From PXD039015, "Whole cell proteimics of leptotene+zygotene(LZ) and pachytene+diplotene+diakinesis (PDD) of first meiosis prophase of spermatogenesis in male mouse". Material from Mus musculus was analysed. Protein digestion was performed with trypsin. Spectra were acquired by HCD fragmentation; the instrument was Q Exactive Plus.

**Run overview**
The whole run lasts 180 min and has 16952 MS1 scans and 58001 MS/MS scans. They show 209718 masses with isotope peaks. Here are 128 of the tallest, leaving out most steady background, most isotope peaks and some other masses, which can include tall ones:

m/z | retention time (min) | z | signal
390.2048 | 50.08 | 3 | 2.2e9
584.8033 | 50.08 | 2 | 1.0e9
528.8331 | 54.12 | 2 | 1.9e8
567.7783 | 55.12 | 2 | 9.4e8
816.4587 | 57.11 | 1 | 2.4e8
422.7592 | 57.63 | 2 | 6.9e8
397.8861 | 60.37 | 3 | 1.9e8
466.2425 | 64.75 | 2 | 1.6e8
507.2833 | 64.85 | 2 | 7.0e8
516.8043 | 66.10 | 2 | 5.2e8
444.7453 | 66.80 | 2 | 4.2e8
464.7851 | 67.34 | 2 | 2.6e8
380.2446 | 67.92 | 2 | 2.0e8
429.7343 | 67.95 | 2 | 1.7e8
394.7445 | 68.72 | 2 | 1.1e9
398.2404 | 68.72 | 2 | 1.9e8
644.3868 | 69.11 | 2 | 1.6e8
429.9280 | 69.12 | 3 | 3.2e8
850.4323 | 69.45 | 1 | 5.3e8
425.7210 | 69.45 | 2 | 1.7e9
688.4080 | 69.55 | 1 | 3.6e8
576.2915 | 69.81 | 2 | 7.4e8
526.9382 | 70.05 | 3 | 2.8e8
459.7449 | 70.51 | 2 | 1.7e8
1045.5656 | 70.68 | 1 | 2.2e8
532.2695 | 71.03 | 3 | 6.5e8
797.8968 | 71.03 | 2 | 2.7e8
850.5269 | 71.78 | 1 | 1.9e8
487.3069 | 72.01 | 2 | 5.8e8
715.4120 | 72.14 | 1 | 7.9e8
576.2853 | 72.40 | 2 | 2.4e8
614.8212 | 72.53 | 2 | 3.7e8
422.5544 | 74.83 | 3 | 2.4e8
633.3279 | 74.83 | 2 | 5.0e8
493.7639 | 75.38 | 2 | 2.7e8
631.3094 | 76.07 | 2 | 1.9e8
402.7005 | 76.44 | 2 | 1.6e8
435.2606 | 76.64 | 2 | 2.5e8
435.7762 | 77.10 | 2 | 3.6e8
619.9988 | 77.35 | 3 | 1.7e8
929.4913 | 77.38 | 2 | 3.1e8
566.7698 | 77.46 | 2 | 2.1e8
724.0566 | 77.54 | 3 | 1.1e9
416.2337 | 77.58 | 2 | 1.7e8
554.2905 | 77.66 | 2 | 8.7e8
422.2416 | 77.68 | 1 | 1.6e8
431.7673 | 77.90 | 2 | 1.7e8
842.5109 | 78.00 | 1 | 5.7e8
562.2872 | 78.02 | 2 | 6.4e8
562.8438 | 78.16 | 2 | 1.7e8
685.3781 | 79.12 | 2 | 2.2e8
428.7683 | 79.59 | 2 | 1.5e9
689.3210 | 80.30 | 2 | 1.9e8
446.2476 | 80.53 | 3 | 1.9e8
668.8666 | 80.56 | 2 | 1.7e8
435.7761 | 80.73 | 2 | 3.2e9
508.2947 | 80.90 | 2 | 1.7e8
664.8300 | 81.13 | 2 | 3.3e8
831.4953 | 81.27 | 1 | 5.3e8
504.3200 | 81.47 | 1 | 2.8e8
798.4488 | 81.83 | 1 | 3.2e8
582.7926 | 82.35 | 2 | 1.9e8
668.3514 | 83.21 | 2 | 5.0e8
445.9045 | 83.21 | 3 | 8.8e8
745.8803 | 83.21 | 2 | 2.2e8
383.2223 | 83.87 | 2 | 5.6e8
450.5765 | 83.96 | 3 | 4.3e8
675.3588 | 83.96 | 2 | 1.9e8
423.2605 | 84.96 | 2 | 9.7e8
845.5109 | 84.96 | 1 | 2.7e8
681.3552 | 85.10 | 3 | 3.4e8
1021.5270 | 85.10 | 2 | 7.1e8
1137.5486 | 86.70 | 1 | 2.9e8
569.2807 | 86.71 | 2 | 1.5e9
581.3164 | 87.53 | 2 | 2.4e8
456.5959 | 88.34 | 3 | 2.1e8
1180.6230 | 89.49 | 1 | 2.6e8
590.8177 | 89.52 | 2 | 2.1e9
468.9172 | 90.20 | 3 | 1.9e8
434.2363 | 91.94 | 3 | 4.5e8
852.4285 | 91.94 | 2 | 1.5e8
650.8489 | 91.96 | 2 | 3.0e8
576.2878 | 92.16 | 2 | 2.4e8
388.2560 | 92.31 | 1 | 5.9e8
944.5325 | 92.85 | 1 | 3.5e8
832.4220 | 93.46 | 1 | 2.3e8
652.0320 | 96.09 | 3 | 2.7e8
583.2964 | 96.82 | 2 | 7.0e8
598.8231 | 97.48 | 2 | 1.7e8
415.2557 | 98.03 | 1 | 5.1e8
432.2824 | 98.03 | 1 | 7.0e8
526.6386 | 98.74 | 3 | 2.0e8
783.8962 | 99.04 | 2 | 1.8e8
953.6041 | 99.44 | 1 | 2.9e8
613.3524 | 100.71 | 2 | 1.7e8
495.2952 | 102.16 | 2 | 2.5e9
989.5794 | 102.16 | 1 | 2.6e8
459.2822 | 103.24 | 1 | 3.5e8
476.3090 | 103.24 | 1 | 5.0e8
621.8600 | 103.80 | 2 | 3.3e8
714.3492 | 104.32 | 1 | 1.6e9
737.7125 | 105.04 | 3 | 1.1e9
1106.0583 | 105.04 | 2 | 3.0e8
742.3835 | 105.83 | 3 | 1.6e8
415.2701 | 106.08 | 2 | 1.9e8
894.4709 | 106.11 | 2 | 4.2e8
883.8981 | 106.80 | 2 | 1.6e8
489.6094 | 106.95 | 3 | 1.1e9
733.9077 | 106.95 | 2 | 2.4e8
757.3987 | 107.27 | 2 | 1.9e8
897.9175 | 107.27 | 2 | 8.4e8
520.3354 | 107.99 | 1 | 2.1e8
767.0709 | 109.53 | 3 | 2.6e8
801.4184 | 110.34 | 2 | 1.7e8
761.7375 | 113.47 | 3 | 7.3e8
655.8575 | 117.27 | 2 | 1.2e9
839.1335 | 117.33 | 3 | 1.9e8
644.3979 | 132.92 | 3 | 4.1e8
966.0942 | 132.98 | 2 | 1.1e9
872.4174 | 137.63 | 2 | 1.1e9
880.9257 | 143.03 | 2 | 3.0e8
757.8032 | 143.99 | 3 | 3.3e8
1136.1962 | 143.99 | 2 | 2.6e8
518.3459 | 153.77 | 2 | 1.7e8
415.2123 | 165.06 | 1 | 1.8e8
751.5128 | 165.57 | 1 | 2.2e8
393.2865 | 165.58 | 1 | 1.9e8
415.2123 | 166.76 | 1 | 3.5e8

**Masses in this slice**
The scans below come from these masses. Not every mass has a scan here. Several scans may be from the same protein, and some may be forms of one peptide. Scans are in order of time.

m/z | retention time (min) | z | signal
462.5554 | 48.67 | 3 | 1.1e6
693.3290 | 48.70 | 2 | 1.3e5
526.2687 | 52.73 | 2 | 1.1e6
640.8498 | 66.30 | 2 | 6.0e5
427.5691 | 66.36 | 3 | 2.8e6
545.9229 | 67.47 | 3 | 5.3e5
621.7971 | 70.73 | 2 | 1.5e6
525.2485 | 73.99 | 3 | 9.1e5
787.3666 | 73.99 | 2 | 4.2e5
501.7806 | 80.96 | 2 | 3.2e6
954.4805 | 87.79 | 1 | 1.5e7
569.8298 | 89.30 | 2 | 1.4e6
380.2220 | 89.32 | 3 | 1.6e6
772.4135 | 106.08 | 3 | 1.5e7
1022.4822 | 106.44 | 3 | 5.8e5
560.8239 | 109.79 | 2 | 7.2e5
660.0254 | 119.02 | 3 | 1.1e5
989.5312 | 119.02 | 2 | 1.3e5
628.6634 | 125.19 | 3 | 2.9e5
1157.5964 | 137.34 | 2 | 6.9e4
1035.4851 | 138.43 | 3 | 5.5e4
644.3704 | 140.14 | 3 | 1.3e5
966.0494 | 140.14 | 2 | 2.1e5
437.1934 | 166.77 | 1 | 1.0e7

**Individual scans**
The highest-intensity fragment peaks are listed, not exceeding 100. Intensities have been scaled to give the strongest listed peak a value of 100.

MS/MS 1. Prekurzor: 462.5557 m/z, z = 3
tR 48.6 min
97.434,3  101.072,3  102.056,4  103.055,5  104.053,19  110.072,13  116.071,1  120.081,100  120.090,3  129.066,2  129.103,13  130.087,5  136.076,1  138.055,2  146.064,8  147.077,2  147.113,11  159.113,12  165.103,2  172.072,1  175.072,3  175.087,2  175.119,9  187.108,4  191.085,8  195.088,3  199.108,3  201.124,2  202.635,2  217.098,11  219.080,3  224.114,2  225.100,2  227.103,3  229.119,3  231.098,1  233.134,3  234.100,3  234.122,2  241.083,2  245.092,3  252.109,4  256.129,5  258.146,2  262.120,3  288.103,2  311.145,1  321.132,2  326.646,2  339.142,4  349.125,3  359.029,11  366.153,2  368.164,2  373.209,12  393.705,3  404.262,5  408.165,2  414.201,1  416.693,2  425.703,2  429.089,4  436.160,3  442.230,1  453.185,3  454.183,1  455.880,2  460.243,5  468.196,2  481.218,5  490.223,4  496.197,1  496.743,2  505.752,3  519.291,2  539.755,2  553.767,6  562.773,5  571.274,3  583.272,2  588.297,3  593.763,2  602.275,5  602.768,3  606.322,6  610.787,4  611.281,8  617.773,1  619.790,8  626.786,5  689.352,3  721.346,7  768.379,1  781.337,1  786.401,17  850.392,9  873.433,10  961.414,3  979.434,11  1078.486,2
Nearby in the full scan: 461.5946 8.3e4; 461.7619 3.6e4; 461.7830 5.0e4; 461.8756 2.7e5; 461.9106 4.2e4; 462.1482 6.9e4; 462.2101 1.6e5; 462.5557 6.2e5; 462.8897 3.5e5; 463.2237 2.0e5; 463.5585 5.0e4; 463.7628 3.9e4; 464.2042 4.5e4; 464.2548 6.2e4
Assignment: FNGGHSPTQSPEK
Posterior probability: 99%
Fragment annotation: 147.11 = y1, 373.21 = y3, 187.11 = y3 2+, 460.24 = y4, 588.30 = y5, 689.35 = y6, 786.40 = y7, 393.71 = y7 2+, 873.43 = y8, 505.75 = y9 2+, 562.77 = y11 2+, 619.79 = y12 2+, 262.12 = b2, 129.10 = y1-H2O, 130.09 = y1-NH3, 258.15 = y2-H2O, 442.23 = y4-H2O, 571.27 = y5-NH3, 496.74 = y9-H2O 2+, 553.77 = y11-H2O 2+, 610.79 = y12-H2O 2+, 611.28 = y12-NH3 2+, 245.09 = b2-NH3, 496.20 = b5-NH3, 781.34 = b8-NH3, 234.12 = a2, 172.07 = int(NG), 195.09 = int(GH), 199.11 = int(PT), 225.10 = int(HS), 227.10 = int(PE), 252.11 = int(GGH), 339.14 = int(GGHS), 366.15 = int(NGGH), 414.20 = int(SPTQ), 101.07 = Imm-Q, 102.06 = Imm-E, 110.07 = Imm-H, 120.08 = Imm-F
Probable second peptide in the scan: MSSVEEDSDTKR, 3+, precursor 461.88. Ions: 175.12 = y1, 219.08 = b2, 404.26 = y3, 519.29 = y4, 606.32 = y5, 721.35 = y6, 850.39 = y7, 979.43 = y8

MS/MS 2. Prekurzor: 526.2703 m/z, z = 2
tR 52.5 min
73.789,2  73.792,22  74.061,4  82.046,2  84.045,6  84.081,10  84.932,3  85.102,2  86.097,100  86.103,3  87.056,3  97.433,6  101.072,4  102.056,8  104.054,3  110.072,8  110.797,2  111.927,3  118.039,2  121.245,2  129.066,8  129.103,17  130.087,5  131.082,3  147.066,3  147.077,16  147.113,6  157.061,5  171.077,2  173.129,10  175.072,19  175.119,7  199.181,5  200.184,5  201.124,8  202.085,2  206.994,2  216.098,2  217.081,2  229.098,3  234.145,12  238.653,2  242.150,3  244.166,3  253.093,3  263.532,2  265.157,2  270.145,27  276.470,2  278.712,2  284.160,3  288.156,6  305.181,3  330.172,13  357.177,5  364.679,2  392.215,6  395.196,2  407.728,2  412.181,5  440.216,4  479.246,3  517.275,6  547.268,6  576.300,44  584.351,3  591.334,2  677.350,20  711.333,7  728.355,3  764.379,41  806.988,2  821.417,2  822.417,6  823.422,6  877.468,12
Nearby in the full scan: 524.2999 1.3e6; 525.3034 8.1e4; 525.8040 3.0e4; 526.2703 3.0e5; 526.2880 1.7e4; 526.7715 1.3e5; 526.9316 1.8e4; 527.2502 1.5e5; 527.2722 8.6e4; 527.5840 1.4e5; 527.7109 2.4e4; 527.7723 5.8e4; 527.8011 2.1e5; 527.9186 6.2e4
Assignment: SSLSTPSSASK
Posterior probability: 99%
Fragment annotation: 147.11 = y1, 234.15 = y2, 305.18 = y3, 392.22 = y4, 479.25 = y5, 576.30 = y6, 677.35 = y7, 764.38 = y8, 877.47 = y9, 175.07 = b2, 288.16 = b3, 129.10 = y1-H2O, 130.09 = y1-NH3, 330.17 = y7-H2O 2+, 157.06 = b2-H2O, 270.15 = b3-H2O, 357.18 = b4-H2O, 147.08 = a2, 173.13 = int(SL-CO), 201.12 = int(SL), 74.06 = Imm-T, 84.08 = Imm-K-NH3, 86.10 = Imm-L/I

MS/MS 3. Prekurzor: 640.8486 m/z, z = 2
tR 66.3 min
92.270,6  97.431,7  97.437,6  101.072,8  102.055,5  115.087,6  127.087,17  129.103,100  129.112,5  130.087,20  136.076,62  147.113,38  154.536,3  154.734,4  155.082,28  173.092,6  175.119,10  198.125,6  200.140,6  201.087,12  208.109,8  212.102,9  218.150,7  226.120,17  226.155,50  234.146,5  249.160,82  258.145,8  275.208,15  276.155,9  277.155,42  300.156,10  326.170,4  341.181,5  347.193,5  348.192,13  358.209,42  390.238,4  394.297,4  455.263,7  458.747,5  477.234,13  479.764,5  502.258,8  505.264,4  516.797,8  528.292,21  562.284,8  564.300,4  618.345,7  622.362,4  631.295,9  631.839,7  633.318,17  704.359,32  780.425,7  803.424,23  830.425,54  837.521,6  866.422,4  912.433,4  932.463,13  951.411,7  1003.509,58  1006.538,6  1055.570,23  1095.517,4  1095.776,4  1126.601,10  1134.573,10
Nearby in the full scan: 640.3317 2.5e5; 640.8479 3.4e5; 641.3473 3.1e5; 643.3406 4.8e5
Assignment: GPAPKPDLSAAEK
Posterior probability: 99%
Fragment annotation: 147.11 = y1, 276.16 = y2, 347.19 = y3, 505.26 = y5, 618.35 = y6, 830.43 = y8, 479.76 = y9 2+, 1055.57 = y10, 528.29 = y10 2+, 1126.60 = y11, 155.08 = b2, 226.12 = b3, 1134.57 = b12, 129.10 = y1-H2O, 130.09 = y1-NH3, 258.15 = y2-H2O, 208.11 = b3-H2O, 458.75 = b10-H2O 2+, 127.09 = a2, 198.13 = a3, 631.84 = prec-H2O 2+, 326.17 = int(PDL), 341.18 = int(KPD), 102.06 = Imm-E
Probable second peptide in the scan: YLAEVAAGDDKK, 2+, precursor 640.33. Ions: 275.21 = y2, 277.16 = b2, 348.19 = b3, 390.24 = y3, 477.23 = b4, 562.28 = y5, 633.32 = y6, 704.36 = y7, 803.42 = y8, 932.46 = y9, 1003.51 = y10

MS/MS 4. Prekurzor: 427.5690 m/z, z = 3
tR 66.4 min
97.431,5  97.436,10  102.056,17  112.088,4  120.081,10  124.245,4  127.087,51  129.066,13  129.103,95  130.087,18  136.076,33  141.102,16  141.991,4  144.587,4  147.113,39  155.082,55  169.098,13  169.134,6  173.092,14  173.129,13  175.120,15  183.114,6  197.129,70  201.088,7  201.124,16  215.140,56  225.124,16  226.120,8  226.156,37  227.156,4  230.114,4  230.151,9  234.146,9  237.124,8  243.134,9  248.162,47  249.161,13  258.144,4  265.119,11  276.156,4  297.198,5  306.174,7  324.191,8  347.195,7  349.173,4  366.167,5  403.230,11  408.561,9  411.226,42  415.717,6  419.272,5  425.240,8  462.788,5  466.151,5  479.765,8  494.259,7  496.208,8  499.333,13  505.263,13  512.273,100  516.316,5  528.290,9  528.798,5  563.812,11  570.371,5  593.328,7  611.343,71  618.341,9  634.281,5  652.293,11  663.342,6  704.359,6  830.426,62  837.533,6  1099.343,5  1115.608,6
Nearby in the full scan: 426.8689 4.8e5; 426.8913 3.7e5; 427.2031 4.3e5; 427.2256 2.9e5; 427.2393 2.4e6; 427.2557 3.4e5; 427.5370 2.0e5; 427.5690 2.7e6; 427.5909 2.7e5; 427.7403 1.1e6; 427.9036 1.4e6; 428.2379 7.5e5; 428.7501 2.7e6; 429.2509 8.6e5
Same neutral mass as scan 3, in a different charge state and at about the same time. Recurring here: scan 3's y1, y2, y3, y5, y6, y8, y9 2+ and y10 2+.
Assignment: GPAPKPDLSAAEK
Posterior probability: 99%
Fragment annotation: 147.11 = y1, 276.16 = y2, 347.20 = y3, 505.26 = y5, 618.34 = y6, 830.43 = y8, 415.72 = y8 2+, 479.77 = y9 2+, 528.29 = y10 2+, 563.81 = y11 2+, 408.56 = y12 3+, 155.08 = b2, 226.12 = b3, 663.34 = b7, 129.10 = y1-H2O, 130.09 = y1-NH3, 258.14 = y2-H2O, 127.09 = a2, 230.11 = int(SAA), 102.06 = Imm-E

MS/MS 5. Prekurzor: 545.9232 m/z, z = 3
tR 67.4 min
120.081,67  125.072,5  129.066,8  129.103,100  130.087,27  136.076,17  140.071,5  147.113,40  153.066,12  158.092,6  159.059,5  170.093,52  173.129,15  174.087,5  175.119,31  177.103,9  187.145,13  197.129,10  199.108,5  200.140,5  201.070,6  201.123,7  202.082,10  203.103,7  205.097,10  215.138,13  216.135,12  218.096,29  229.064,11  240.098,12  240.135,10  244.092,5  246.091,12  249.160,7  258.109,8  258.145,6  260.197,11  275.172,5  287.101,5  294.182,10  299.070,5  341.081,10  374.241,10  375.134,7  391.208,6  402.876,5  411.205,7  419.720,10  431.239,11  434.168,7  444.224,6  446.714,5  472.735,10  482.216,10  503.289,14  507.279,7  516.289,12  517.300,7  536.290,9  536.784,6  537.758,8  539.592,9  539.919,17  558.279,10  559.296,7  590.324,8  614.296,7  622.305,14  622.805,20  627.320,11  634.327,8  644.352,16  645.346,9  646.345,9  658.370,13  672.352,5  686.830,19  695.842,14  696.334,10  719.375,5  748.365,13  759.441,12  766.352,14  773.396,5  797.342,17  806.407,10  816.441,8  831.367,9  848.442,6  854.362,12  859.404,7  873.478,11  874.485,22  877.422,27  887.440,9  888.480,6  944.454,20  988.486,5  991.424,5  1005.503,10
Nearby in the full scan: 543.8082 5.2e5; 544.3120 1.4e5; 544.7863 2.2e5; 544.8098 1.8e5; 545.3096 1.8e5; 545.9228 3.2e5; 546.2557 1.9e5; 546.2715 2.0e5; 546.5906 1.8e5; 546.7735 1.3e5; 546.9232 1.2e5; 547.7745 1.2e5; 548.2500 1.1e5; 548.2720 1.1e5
Assignment: NMEQQKENMENLK
Posterior probability: 99%
Fragment annotation: 147.11 = y1, 260.20 = y2, 374.24 = y3, 503.29 = y4, 634.33 = y5, 748.37 = y6, 877.42 = y7, 1005.50 = y8, 695.84 = y11 2+, 246.09 = b2, 375.13 = b3, 129.10 = y1-H2O, 130.09 = y1-NH3, 859.40 = y7-H2O, 988.49 = y8-NH3, 558.28 = y9-H2O 2+, 622.31 = y10-H2O 2+, 622.81 = y10-NH3 2+, 686.83 = y11-H2O 2+, 229.06 = b2-NH3, 218.10 = a2, 539.92 = prec-H2O 3+

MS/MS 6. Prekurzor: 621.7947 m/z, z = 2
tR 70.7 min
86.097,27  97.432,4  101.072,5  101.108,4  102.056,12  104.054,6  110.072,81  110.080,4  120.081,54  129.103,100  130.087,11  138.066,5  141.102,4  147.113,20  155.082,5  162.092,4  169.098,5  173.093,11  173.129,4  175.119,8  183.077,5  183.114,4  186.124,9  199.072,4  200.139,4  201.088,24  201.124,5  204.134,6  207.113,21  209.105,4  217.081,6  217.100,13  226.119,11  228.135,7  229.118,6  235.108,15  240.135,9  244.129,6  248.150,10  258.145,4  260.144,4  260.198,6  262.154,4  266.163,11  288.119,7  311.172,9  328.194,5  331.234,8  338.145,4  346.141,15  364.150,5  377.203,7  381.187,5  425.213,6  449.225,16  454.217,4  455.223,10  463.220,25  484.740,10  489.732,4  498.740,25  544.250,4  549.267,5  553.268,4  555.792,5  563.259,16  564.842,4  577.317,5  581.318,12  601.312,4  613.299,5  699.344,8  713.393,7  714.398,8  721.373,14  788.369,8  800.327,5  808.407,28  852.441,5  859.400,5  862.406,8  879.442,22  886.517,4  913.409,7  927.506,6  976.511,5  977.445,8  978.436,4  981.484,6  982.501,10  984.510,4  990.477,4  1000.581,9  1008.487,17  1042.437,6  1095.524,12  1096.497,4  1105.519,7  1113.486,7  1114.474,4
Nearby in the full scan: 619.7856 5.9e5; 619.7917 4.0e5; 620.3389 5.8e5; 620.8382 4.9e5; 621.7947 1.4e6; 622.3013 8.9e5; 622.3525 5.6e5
Assignment: FSEASGSSLTEK
Posterior probability: 90%
Fragment annotation: 147.11 = y1, 377.20 = y3, 577.32 = y5, 721.37 = y7, 808.41 = y8, 879.44 = y9, 1008.49 = y10, 1095.52 = y11, 235.11 = b2, 364.15 = b3, 129.10 = y1-H2O, 130.09 = y1-NH3, 258.15 = y2-H2O, 990.48 = y10-H2O, 217.10 = b2-H2O, 346.14 = b3-H2O, 207.11 = a2, 288.12 = int(SEA), 86.10 = Imm-L/I, 101.11 = Imm-K, 102.06 = Imm-E, 120.08 = Imm-F

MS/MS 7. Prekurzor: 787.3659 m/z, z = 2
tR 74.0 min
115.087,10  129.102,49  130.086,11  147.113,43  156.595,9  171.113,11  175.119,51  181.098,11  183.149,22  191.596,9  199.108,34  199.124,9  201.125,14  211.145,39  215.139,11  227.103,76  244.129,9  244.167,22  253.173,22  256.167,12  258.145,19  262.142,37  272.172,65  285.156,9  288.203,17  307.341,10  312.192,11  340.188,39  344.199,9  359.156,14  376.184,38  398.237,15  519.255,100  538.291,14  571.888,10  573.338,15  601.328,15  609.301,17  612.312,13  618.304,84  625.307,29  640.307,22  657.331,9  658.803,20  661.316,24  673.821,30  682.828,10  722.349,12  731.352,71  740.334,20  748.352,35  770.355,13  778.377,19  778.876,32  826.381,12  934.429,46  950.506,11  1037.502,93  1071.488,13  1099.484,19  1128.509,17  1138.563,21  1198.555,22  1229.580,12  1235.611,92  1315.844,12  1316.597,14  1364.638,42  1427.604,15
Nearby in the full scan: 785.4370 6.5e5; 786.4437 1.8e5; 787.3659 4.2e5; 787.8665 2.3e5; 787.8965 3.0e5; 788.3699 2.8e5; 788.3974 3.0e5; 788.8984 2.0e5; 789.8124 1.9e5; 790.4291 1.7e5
Assignment: SGLSTGHWSGEVNDK
Posterior probability: 99%
Fragment annotation: 147.11 = y1, 262.14 = y2, 376.18 = y3, 661.32 = y6, 748.35 = y7, 934.43 = y8, 1071.49 = y9, 1128.51 = y10, 1316.60 = y12, 658.80 = y12 2+, 258.15 = b3, 640.31 = b7, 826.38 = b8, 1099.48 = b11, 1198.56 = b12, 129.10 = y1-H2O, 130.09 = y1-NH3, 244.13 = y2-H2O, 359.16 = y3-NH3, 612.31 = a7

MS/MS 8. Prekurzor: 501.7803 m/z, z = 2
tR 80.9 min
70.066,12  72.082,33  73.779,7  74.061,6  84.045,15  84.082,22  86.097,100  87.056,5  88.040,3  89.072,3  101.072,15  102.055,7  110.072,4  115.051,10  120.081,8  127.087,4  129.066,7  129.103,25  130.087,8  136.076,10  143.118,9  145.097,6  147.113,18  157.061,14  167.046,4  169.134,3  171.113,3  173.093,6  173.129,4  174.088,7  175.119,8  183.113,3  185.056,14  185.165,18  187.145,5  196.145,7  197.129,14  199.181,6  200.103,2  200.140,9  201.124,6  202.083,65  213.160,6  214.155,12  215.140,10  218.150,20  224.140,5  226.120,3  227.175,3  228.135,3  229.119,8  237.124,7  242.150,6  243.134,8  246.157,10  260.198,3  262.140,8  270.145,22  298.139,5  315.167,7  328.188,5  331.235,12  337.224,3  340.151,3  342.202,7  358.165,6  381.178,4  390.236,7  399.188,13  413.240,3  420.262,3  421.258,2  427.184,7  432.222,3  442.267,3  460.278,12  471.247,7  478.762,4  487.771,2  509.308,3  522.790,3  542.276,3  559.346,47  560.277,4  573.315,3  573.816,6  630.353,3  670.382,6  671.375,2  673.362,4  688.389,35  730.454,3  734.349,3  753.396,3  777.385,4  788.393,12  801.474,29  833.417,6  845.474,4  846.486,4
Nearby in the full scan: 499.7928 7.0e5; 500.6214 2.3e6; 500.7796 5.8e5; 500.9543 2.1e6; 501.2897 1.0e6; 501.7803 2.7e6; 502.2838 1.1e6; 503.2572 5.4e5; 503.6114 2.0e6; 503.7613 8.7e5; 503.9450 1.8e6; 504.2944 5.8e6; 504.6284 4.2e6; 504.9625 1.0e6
Assignment: SNLEVEIAK
Posterior probability: 99%
Fragment annotation: 147.11 = y1, 218.15 = y2, 331.24 = y3, 460.28 = y4, 559.35 = y5, 688.39 = y6, 801.47 = y7, 202.08 = b2, 315.17 = b3, 129.10 = y1-H2O, 130.09 = y1-NH3, 200.14 = y2-H2O, 201.12 = y2-NH3, 442.27 = y4-H2O, 670.38 = y6-H2O, 185.06 = b2-NH3, 298.14 = b3-NH3, 427.18 = b4-NH3, 174.09 = a2, 215.14 = int(LE-CO), 228.14 = int(NL), 229.12 = int(EV), 243.13 = int(LE), 340.15 = int(EVE-H2O), 342.20 = int(LEV), 358.17 = int(EVE), 413.24 = int(VEIA), 471.25 = int(LEVE), 72.08 = Imm-V, 84.05 = Imm-E-H2O, 84.08 = Imm-K-NH3, 86.10 = Imm-L/I, 87.06 = Imm-N, 102.06 = Imm-E

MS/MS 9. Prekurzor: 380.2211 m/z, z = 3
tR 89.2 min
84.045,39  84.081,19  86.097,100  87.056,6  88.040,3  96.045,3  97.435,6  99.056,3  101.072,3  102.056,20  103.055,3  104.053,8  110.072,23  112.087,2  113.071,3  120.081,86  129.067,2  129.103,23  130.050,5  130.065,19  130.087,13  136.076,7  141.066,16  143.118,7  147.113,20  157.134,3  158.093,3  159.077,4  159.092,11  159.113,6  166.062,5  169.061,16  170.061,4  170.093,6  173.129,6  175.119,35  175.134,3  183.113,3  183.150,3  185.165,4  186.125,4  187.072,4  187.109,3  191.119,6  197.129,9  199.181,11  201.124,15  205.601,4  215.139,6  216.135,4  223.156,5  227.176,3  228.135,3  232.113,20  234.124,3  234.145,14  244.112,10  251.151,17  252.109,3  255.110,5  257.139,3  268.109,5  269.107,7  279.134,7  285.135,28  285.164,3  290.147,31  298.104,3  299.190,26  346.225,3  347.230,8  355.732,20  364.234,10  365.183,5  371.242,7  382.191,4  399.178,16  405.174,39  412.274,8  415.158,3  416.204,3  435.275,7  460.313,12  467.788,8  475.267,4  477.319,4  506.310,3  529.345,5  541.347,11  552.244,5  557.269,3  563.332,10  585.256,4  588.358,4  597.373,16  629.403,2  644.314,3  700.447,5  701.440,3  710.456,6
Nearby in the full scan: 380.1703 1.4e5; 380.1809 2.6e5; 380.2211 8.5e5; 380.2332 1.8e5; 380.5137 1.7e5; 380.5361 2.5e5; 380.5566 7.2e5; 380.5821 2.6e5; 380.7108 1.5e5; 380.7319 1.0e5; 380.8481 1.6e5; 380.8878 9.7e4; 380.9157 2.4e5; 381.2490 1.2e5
Assignment: EGEIIHLISK
Posterior probability: 99%
Fragment annotation: 147.11 = y1, 234.15 = y2, 347.23 = y3, 460.31 = y4, 597.37 = y5, 299.19 = y5 2+, 710.46 = y6, 355.73 = y6 2+, 412.27 = y7 2+, 187.07 = b2, 129.10 = y1-H2O, 130.09 = y1-NH3, 216.14 = y2-H2O, 467.79 = y8-H2O 2+, 169.06 = b2-H2O, 298.10 = b3-H2O, 102.06 = a1, 159.08 = a2, 364.23 = int(IIH), 477.32 = int(IIHL), 84.05 = Imm-E-H2O, 84.08 = Imm-K-NH3, 86.10 = Imm-L/I, 110.07 = Imm-H

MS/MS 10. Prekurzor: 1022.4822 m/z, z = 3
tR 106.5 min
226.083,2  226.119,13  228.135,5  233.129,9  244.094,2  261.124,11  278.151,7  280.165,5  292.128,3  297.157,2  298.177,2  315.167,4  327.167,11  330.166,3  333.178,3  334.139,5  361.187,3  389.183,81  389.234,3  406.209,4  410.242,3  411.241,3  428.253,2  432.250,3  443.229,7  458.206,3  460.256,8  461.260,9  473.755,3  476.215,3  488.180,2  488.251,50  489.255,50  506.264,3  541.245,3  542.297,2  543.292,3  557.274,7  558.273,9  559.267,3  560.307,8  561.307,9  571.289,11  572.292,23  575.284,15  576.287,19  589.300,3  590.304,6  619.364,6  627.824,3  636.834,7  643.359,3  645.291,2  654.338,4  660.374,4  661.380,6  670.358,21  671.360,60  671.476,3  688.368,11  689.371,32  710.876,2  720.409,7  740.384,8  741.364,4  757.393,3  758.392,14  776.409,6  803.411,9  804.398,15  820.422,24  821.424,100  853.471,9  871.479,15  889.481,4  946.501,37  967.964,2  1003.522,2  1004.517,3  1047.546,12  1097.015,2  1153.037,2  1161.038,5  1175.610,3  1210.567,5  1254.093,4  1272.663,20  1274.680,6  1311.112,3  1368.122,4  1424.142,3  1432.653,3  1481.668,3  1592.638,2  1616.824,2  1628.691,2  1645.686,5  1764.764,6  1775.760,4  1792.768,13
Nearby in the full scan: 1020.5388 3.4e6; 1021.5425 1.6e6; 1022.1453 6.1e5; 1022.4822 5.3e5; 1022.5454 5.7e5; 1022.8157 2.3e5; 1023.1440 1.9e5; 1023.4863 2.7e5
Assignment: SIENNSVEEERDENFPQTPETPSFLR as its M+1 isotope
Posterior probability: 99%
Fragment annotation: 619.36 = y5, 720.41 = y6, 946.50 = y8, 473.76 = y8 2+, 1047.55 = y9, 1175.61 = y10, 1272.66 = y11, 636.83 = y11 2+, 1161.04 = y19 2+, 1210.57 = y20 2+, 1254.09 = y21 2+, 1311.11 = y22 2+, 1368.12 = y23 2+, 1432.65 = y24 2+, 330.17 = b3, 645.29 = b6, 1645.69 = b14, 1792.77 = b15, 627.82 = y11-H2O 2+, 758.39 = y13-H2O 2+, 1424.14 = y24-NH3 2+, 1764.76 = a15

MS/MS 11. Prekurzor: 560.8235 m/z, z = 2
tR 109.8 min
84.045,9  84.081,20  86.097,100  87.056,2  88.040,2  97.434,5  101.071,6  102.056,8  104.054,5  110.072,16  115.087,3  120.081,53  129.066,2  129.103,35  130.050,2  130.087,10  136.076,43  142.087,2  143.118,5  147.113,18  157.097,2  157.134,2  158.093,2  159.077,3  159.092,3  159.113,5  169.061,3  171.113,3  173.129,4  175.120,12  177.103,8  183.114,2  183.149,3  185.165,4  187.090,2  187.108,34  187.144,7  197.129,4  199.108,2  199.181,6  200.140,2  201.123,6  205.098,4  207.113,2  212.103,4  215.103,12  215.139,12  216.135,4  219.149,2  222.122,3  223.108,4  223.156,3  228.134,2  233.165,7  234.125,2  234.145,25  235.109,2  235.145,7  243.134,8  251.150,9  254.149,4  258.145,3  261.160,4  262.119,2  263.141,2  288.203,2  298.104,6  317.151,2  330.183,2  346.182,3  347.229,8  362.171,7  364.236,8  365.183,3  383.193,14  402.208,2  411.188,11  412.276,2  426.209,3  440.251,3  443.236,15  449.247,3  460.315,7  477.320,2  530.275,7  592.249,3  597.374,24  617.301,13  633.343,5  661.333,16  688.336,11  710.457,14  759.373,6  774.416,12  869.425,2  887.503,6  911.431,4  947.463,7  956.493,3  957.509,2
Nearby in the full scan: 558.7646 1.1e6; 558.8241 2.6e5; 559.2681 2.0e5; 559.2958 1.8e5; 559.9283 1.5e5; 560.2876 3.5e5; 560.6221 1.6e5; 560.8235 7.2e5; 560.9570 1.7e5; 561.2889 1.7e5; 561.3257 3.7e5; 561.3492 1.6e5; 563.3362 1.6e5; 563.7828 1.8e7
Compared with scan 9, the neutral mass is about 18.01 Da lighter. Recurring here: that scan's y1, y2, y3, y4, y5, y6 and y7 2+.
Assignment: EGE[-18.0106]IIHLISK
Posterior probability: 50%
Not ruled out: E[-18.0106]GEIIHLISK (35%)
The fragments leave the site open.
Fragment annotation for the leading candidate: 147.11 = y1, 234.15 = y2, 347.23 = y3, 460.32 = y4, 597.37 = y5, 710.46 = y6, 412.28 = y7 2+, 298.10 = b3, 411.19 = b4, 661.33 = b6, 774.42 = b7, 887.50 = b8, 129.10 = y1-H2O, 130.09 = y1-NH3, 216.14 = y2-H2O, 169.06 = b2-H2O, 102.06 = a1, 159.08 = a2, 383.19 = a4, 364.24 = int(IIH), 477.32 = int(IIHL), 84.05 = Imm-E-H2O, 84.08 = Imm-K-NH3, 86.10 = Imm-L/I, 110.07 = Imm-H

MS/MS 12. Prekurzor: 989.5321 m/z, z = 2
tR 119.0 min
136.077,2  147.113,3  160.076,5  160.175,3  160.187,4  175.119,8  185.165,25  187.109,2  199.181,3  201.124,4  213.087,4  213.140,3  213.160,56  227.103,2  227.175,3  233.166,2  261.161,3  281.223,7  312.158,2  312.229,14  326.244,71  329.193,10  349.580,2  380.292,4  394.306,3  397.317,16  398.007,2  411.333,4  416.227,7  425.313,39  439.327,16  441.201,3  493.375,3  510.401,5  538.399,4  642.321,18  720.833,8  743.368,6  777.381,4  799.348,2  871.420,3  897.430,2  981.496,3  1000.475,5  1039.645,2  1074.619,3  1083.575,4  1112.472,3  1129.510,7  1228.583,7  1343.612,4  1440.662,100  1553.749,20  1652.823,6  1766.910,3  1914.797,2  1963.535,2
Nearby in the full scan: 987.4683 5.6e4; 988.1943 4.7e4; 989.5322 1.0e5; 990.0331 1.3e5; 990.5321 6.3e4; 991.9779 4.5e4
Assignment: LVLVLPDVEEQTPESPGR
Posterior probability: 99%
Fragment annotation: 175.12 = y1, 329.19 = y3, 416.23 = y4, 642.32 = y6, 743.37 = y7, 871.42 = y8, 1000.48 = y9, 1129.51 = y10, 1228.58 = y11, 1343.61 = y12, 1440.66 = y13, 720.83 = y13 2+, 1553.75 = y14, 777.38 = y14 2+, 1652.82 = y15, 213.16 = b2, 326.24 = b3, 425.31 = b4, 538.40 = b5, 185.17 = a2, 397.32 = a4, 510.40 = a5, 213.09 = int(PD), 227.10 = int(PE), 312.16 = int(PDV), 312.23 = int(VLV), 441.20 = int(PDVE)

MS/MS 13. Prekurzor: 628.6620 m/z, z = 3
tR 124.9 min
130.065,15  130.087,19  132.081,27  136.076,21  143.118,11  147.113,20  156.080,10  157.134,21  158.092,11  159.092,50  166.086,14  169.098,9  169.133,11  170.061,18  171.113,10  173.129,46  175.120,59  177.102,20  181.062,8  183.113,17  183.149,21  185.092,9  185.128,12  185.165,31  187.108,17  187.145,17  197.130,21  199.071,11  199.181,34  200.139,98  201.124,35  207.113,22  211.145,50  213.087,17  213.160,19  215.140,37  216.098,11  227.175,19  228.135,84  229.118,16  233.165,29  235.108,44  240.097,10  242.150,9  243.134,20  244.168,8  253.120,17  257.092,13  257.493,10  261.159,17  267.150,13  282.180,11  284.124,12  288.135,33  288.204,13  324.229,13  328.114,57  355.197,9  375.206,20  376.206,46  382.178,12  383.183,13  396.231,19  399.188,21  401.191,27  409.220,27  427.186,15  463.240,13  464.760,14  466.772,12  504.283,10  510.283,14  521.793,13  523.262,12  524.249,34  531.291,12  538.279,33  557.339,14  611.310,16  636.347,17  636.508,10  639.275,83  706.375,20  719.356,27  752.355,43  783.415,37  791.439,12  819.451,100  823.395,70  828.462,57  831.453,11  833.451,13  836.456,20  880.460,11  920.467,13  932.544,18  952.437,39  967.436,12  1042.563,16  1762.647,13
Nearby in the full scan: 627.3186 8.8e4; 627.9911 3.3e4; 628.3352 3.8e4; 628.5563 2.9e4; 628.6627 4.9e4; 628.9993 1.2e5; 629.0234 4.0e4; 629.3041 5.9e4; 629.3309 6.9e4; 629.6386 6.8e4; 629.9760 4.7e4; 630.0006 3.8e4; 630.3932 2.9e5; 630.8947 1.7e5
Assignment: FGPHVPALLEAIDDAYR
Posterior probability: 99%
Fragment annotation: 175.12 = y1, 409.22 = y3, 524.25 = y4, 639.28 = y5, 752.36 = y6, 823.40 = y7, 952.44 = y8, 538.28 = b5, 706.38 = b7, 819.45 = b8, 932.54 = b9, 466.77 = b9 2+, 531.29 = b10 2+, 158.09 = y1-NH3, 177.10 = a2, 510.28 = a5, 282.18 = int(PAL), 136.08 = Imm-Y

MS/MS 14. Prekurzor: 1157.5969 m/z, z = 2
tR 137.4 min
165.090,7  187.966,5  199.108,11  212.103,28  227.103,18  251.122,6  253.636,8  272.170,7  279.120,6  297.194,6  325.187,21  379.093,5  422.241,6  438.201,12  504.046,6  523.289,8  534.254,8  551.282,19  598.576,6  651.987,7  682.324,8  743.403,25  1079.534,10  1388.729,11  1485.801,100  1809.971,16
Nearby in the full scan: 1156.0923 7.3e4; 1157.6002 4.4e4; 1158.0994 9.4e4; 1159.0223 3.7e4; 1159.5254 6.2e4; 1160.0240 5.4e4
Assignment: FMPEPNLPPLVLYDDTSLPR
Posterior probability: 90%
Fragment annotation: 272.17 = y2, 1079.53 = y9, 1388.73 = y12, 1485.80 = y13, 743.40 = y13 2+, 1809.97 = y16, 279.12 = b2, 251.12 = a2, 199.11 = int(PE-CO), 212.10 = int(PN), 227.10 = int(PE), 325.19 = int(PNL), 422.24 = int(PNLP), 438.20 = int(PEPN), 551.28 = int(PEPNL)

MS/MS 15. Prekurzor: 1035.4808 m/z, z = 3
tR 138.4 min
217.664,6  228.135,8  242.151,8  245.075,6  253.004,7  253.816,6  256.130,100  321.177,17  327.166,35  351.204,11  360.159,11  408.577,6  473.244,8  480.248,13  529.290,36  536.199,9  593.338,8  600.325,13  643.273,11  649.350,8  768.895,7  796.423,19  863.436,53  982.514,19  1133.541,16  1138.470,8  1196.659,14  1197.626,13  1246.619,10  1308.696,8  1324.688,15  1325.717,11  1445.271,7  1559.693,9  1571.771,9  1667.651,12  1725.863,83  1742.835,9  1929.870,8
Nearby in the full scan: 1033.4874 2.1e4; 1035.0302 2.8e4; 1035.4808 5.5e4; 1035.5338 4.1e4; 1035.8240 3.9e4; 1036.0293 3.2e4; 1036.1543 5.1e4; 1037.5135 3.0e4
Assignment: FTGDDSMVGDIGDNAGDIQTLSVFNTLSSK
Posterior probability: 90%
Fragment annotation: 321.18 = y3, 649.35 = y6, 796.42 = y7, 982.51 = y9, 1196.66 = y11, 536.20 = b5, 1138.47 = b11, 1667.65 = b17

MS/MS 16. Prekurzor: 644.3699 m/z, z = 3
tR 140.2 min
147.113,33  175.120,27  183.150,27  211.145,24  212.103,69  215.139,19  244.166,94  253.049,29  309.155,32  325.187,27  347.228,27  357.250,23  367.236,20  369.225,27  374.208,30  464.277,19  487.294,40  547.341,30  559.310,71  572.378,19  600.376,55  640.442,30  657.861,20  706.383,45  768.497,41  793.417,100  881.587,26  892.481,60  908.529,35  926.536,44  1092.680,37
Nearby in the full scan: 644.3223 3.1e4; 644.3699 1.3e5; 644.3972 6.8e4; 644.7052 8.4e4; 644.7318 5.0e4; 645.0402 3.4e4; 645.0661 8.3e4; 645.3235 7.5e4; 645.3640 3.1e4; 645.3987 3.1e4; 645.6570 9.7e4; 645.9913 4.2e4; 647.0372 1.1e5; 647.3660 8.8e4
Assignment: LPLYLPQTLVSFPDSIK
Posterior probability: 99%
Fragment annotation: 147.11 = y1, 347.23 = y3, 559.31 = y5, 706.38 = y6, 793.42 = y7, 892.48 = y8, 211.15 = b2, 487.29 = b4, 600.38 = b5, 926.54 = b8, 657.86 = y12-NH3 2+, 908.53 = b8-H2O, 183.15 = a2, 572.38 = a5, 215.14 = int(TL), 374.21 = int(PLY)
Probable second peptide in the scan: VTIAQGGVLPNIQAVLLPK, 3+, precursor 644.40. Ions: 244.17 = y2, 357.25 = y3, 640.44 = y6, 768.50 = y7, 881.59 = y8, 1092.68 = y10

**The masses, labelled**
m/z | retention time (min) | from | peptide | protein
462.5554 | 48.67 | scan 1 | FNGGHSPTQSPEK | Cd2ap
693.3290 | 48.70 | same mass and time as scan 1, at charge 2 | FNGGHSPTQSPEK | Cd2ap
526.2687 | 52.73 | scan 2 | SSLSTPSSASK | Cd2ap
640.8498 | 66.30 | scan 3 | GPAPKPDLSAAEK | Cd2ap
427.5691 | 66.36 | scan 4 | GPAPKPDLSAAEK | Cd2ap
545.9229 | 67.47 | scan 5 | NMEQQKENMENLK | Smc6
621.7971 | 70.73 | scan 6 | FSEASGSSLTEK | Mcm3ap
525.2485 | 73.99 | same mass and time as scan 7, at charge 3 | SGLSTGHWSGEVNDK | Fut8
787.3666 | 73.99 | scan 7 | SGLSTGHWSGEVNDK | Fut8
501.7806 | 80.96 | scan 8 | SNLEVEIAK | Cd2ap
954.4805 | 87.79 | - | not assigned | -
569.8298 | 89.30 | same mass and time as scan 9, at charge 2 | EGEIIHLISK | Cd2ap
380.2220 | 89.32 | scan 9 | EGEIIHLISK | Cd2ap
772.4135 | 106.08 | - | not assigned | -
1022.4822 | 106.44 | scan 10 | SIENNSVEEERDENFPQTPETPSFLR as its M+1 isotope | Six6os1
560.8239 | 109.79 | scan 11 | EGE[-18.0106]IIHLISK (site uncertain) | Cd2ap
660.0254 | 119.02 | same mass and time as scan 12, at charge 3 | LVLVLPDVEEQTPESPGR | Mcm3ap
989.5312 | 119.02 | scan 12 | LVLVLPDVEEQTPESPGR | Mcm3ap
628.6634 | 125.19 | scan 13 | FGPHVPALLEAIDDAYR | Smc6
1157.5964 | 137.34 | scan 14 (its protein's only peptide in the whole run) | FMPEPNLPPLVLYDDTSLPR | Gatb (rests on one peptide)
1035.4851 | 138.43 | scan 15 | FTGDDSMVGDIGDNAGDIQTLSVFNTLSSK | Mcm3ap
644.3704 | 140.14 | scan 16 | LPLYLPQTLVSFPDSIK | Mcm3ap
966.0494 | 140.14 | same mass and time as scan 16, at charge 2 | LPLYLPQTLVSFPDSIK | Mcm3ap
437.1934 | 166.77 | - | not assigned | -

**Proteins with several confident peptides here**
- Scans 1, 2, 3, 4, 8, 9 and 11: 5 peptides of CD2-associated protein (Cd2ap, Q9JLQ0). These scans cover residues 292-301, 347-359, 505-517, 545-555 and 621-629 of its 637 residues.
- Scans 5 and 13: 2 peptides of Structural maintenance of chromosomes protein 6 (Smc6, Q924W5). These scans cover residues 486-502 and 764-776 of its 1097 residues.
- Scans 6, 12, 15 and 16: 4 peptides of Germinal-center associated nuclear protein (Mcm3ap, Q9WUU9). These scans cover residues 1354-1371, 1381-1410, 1891-1907 and 1929-1940 of its 1971 residues.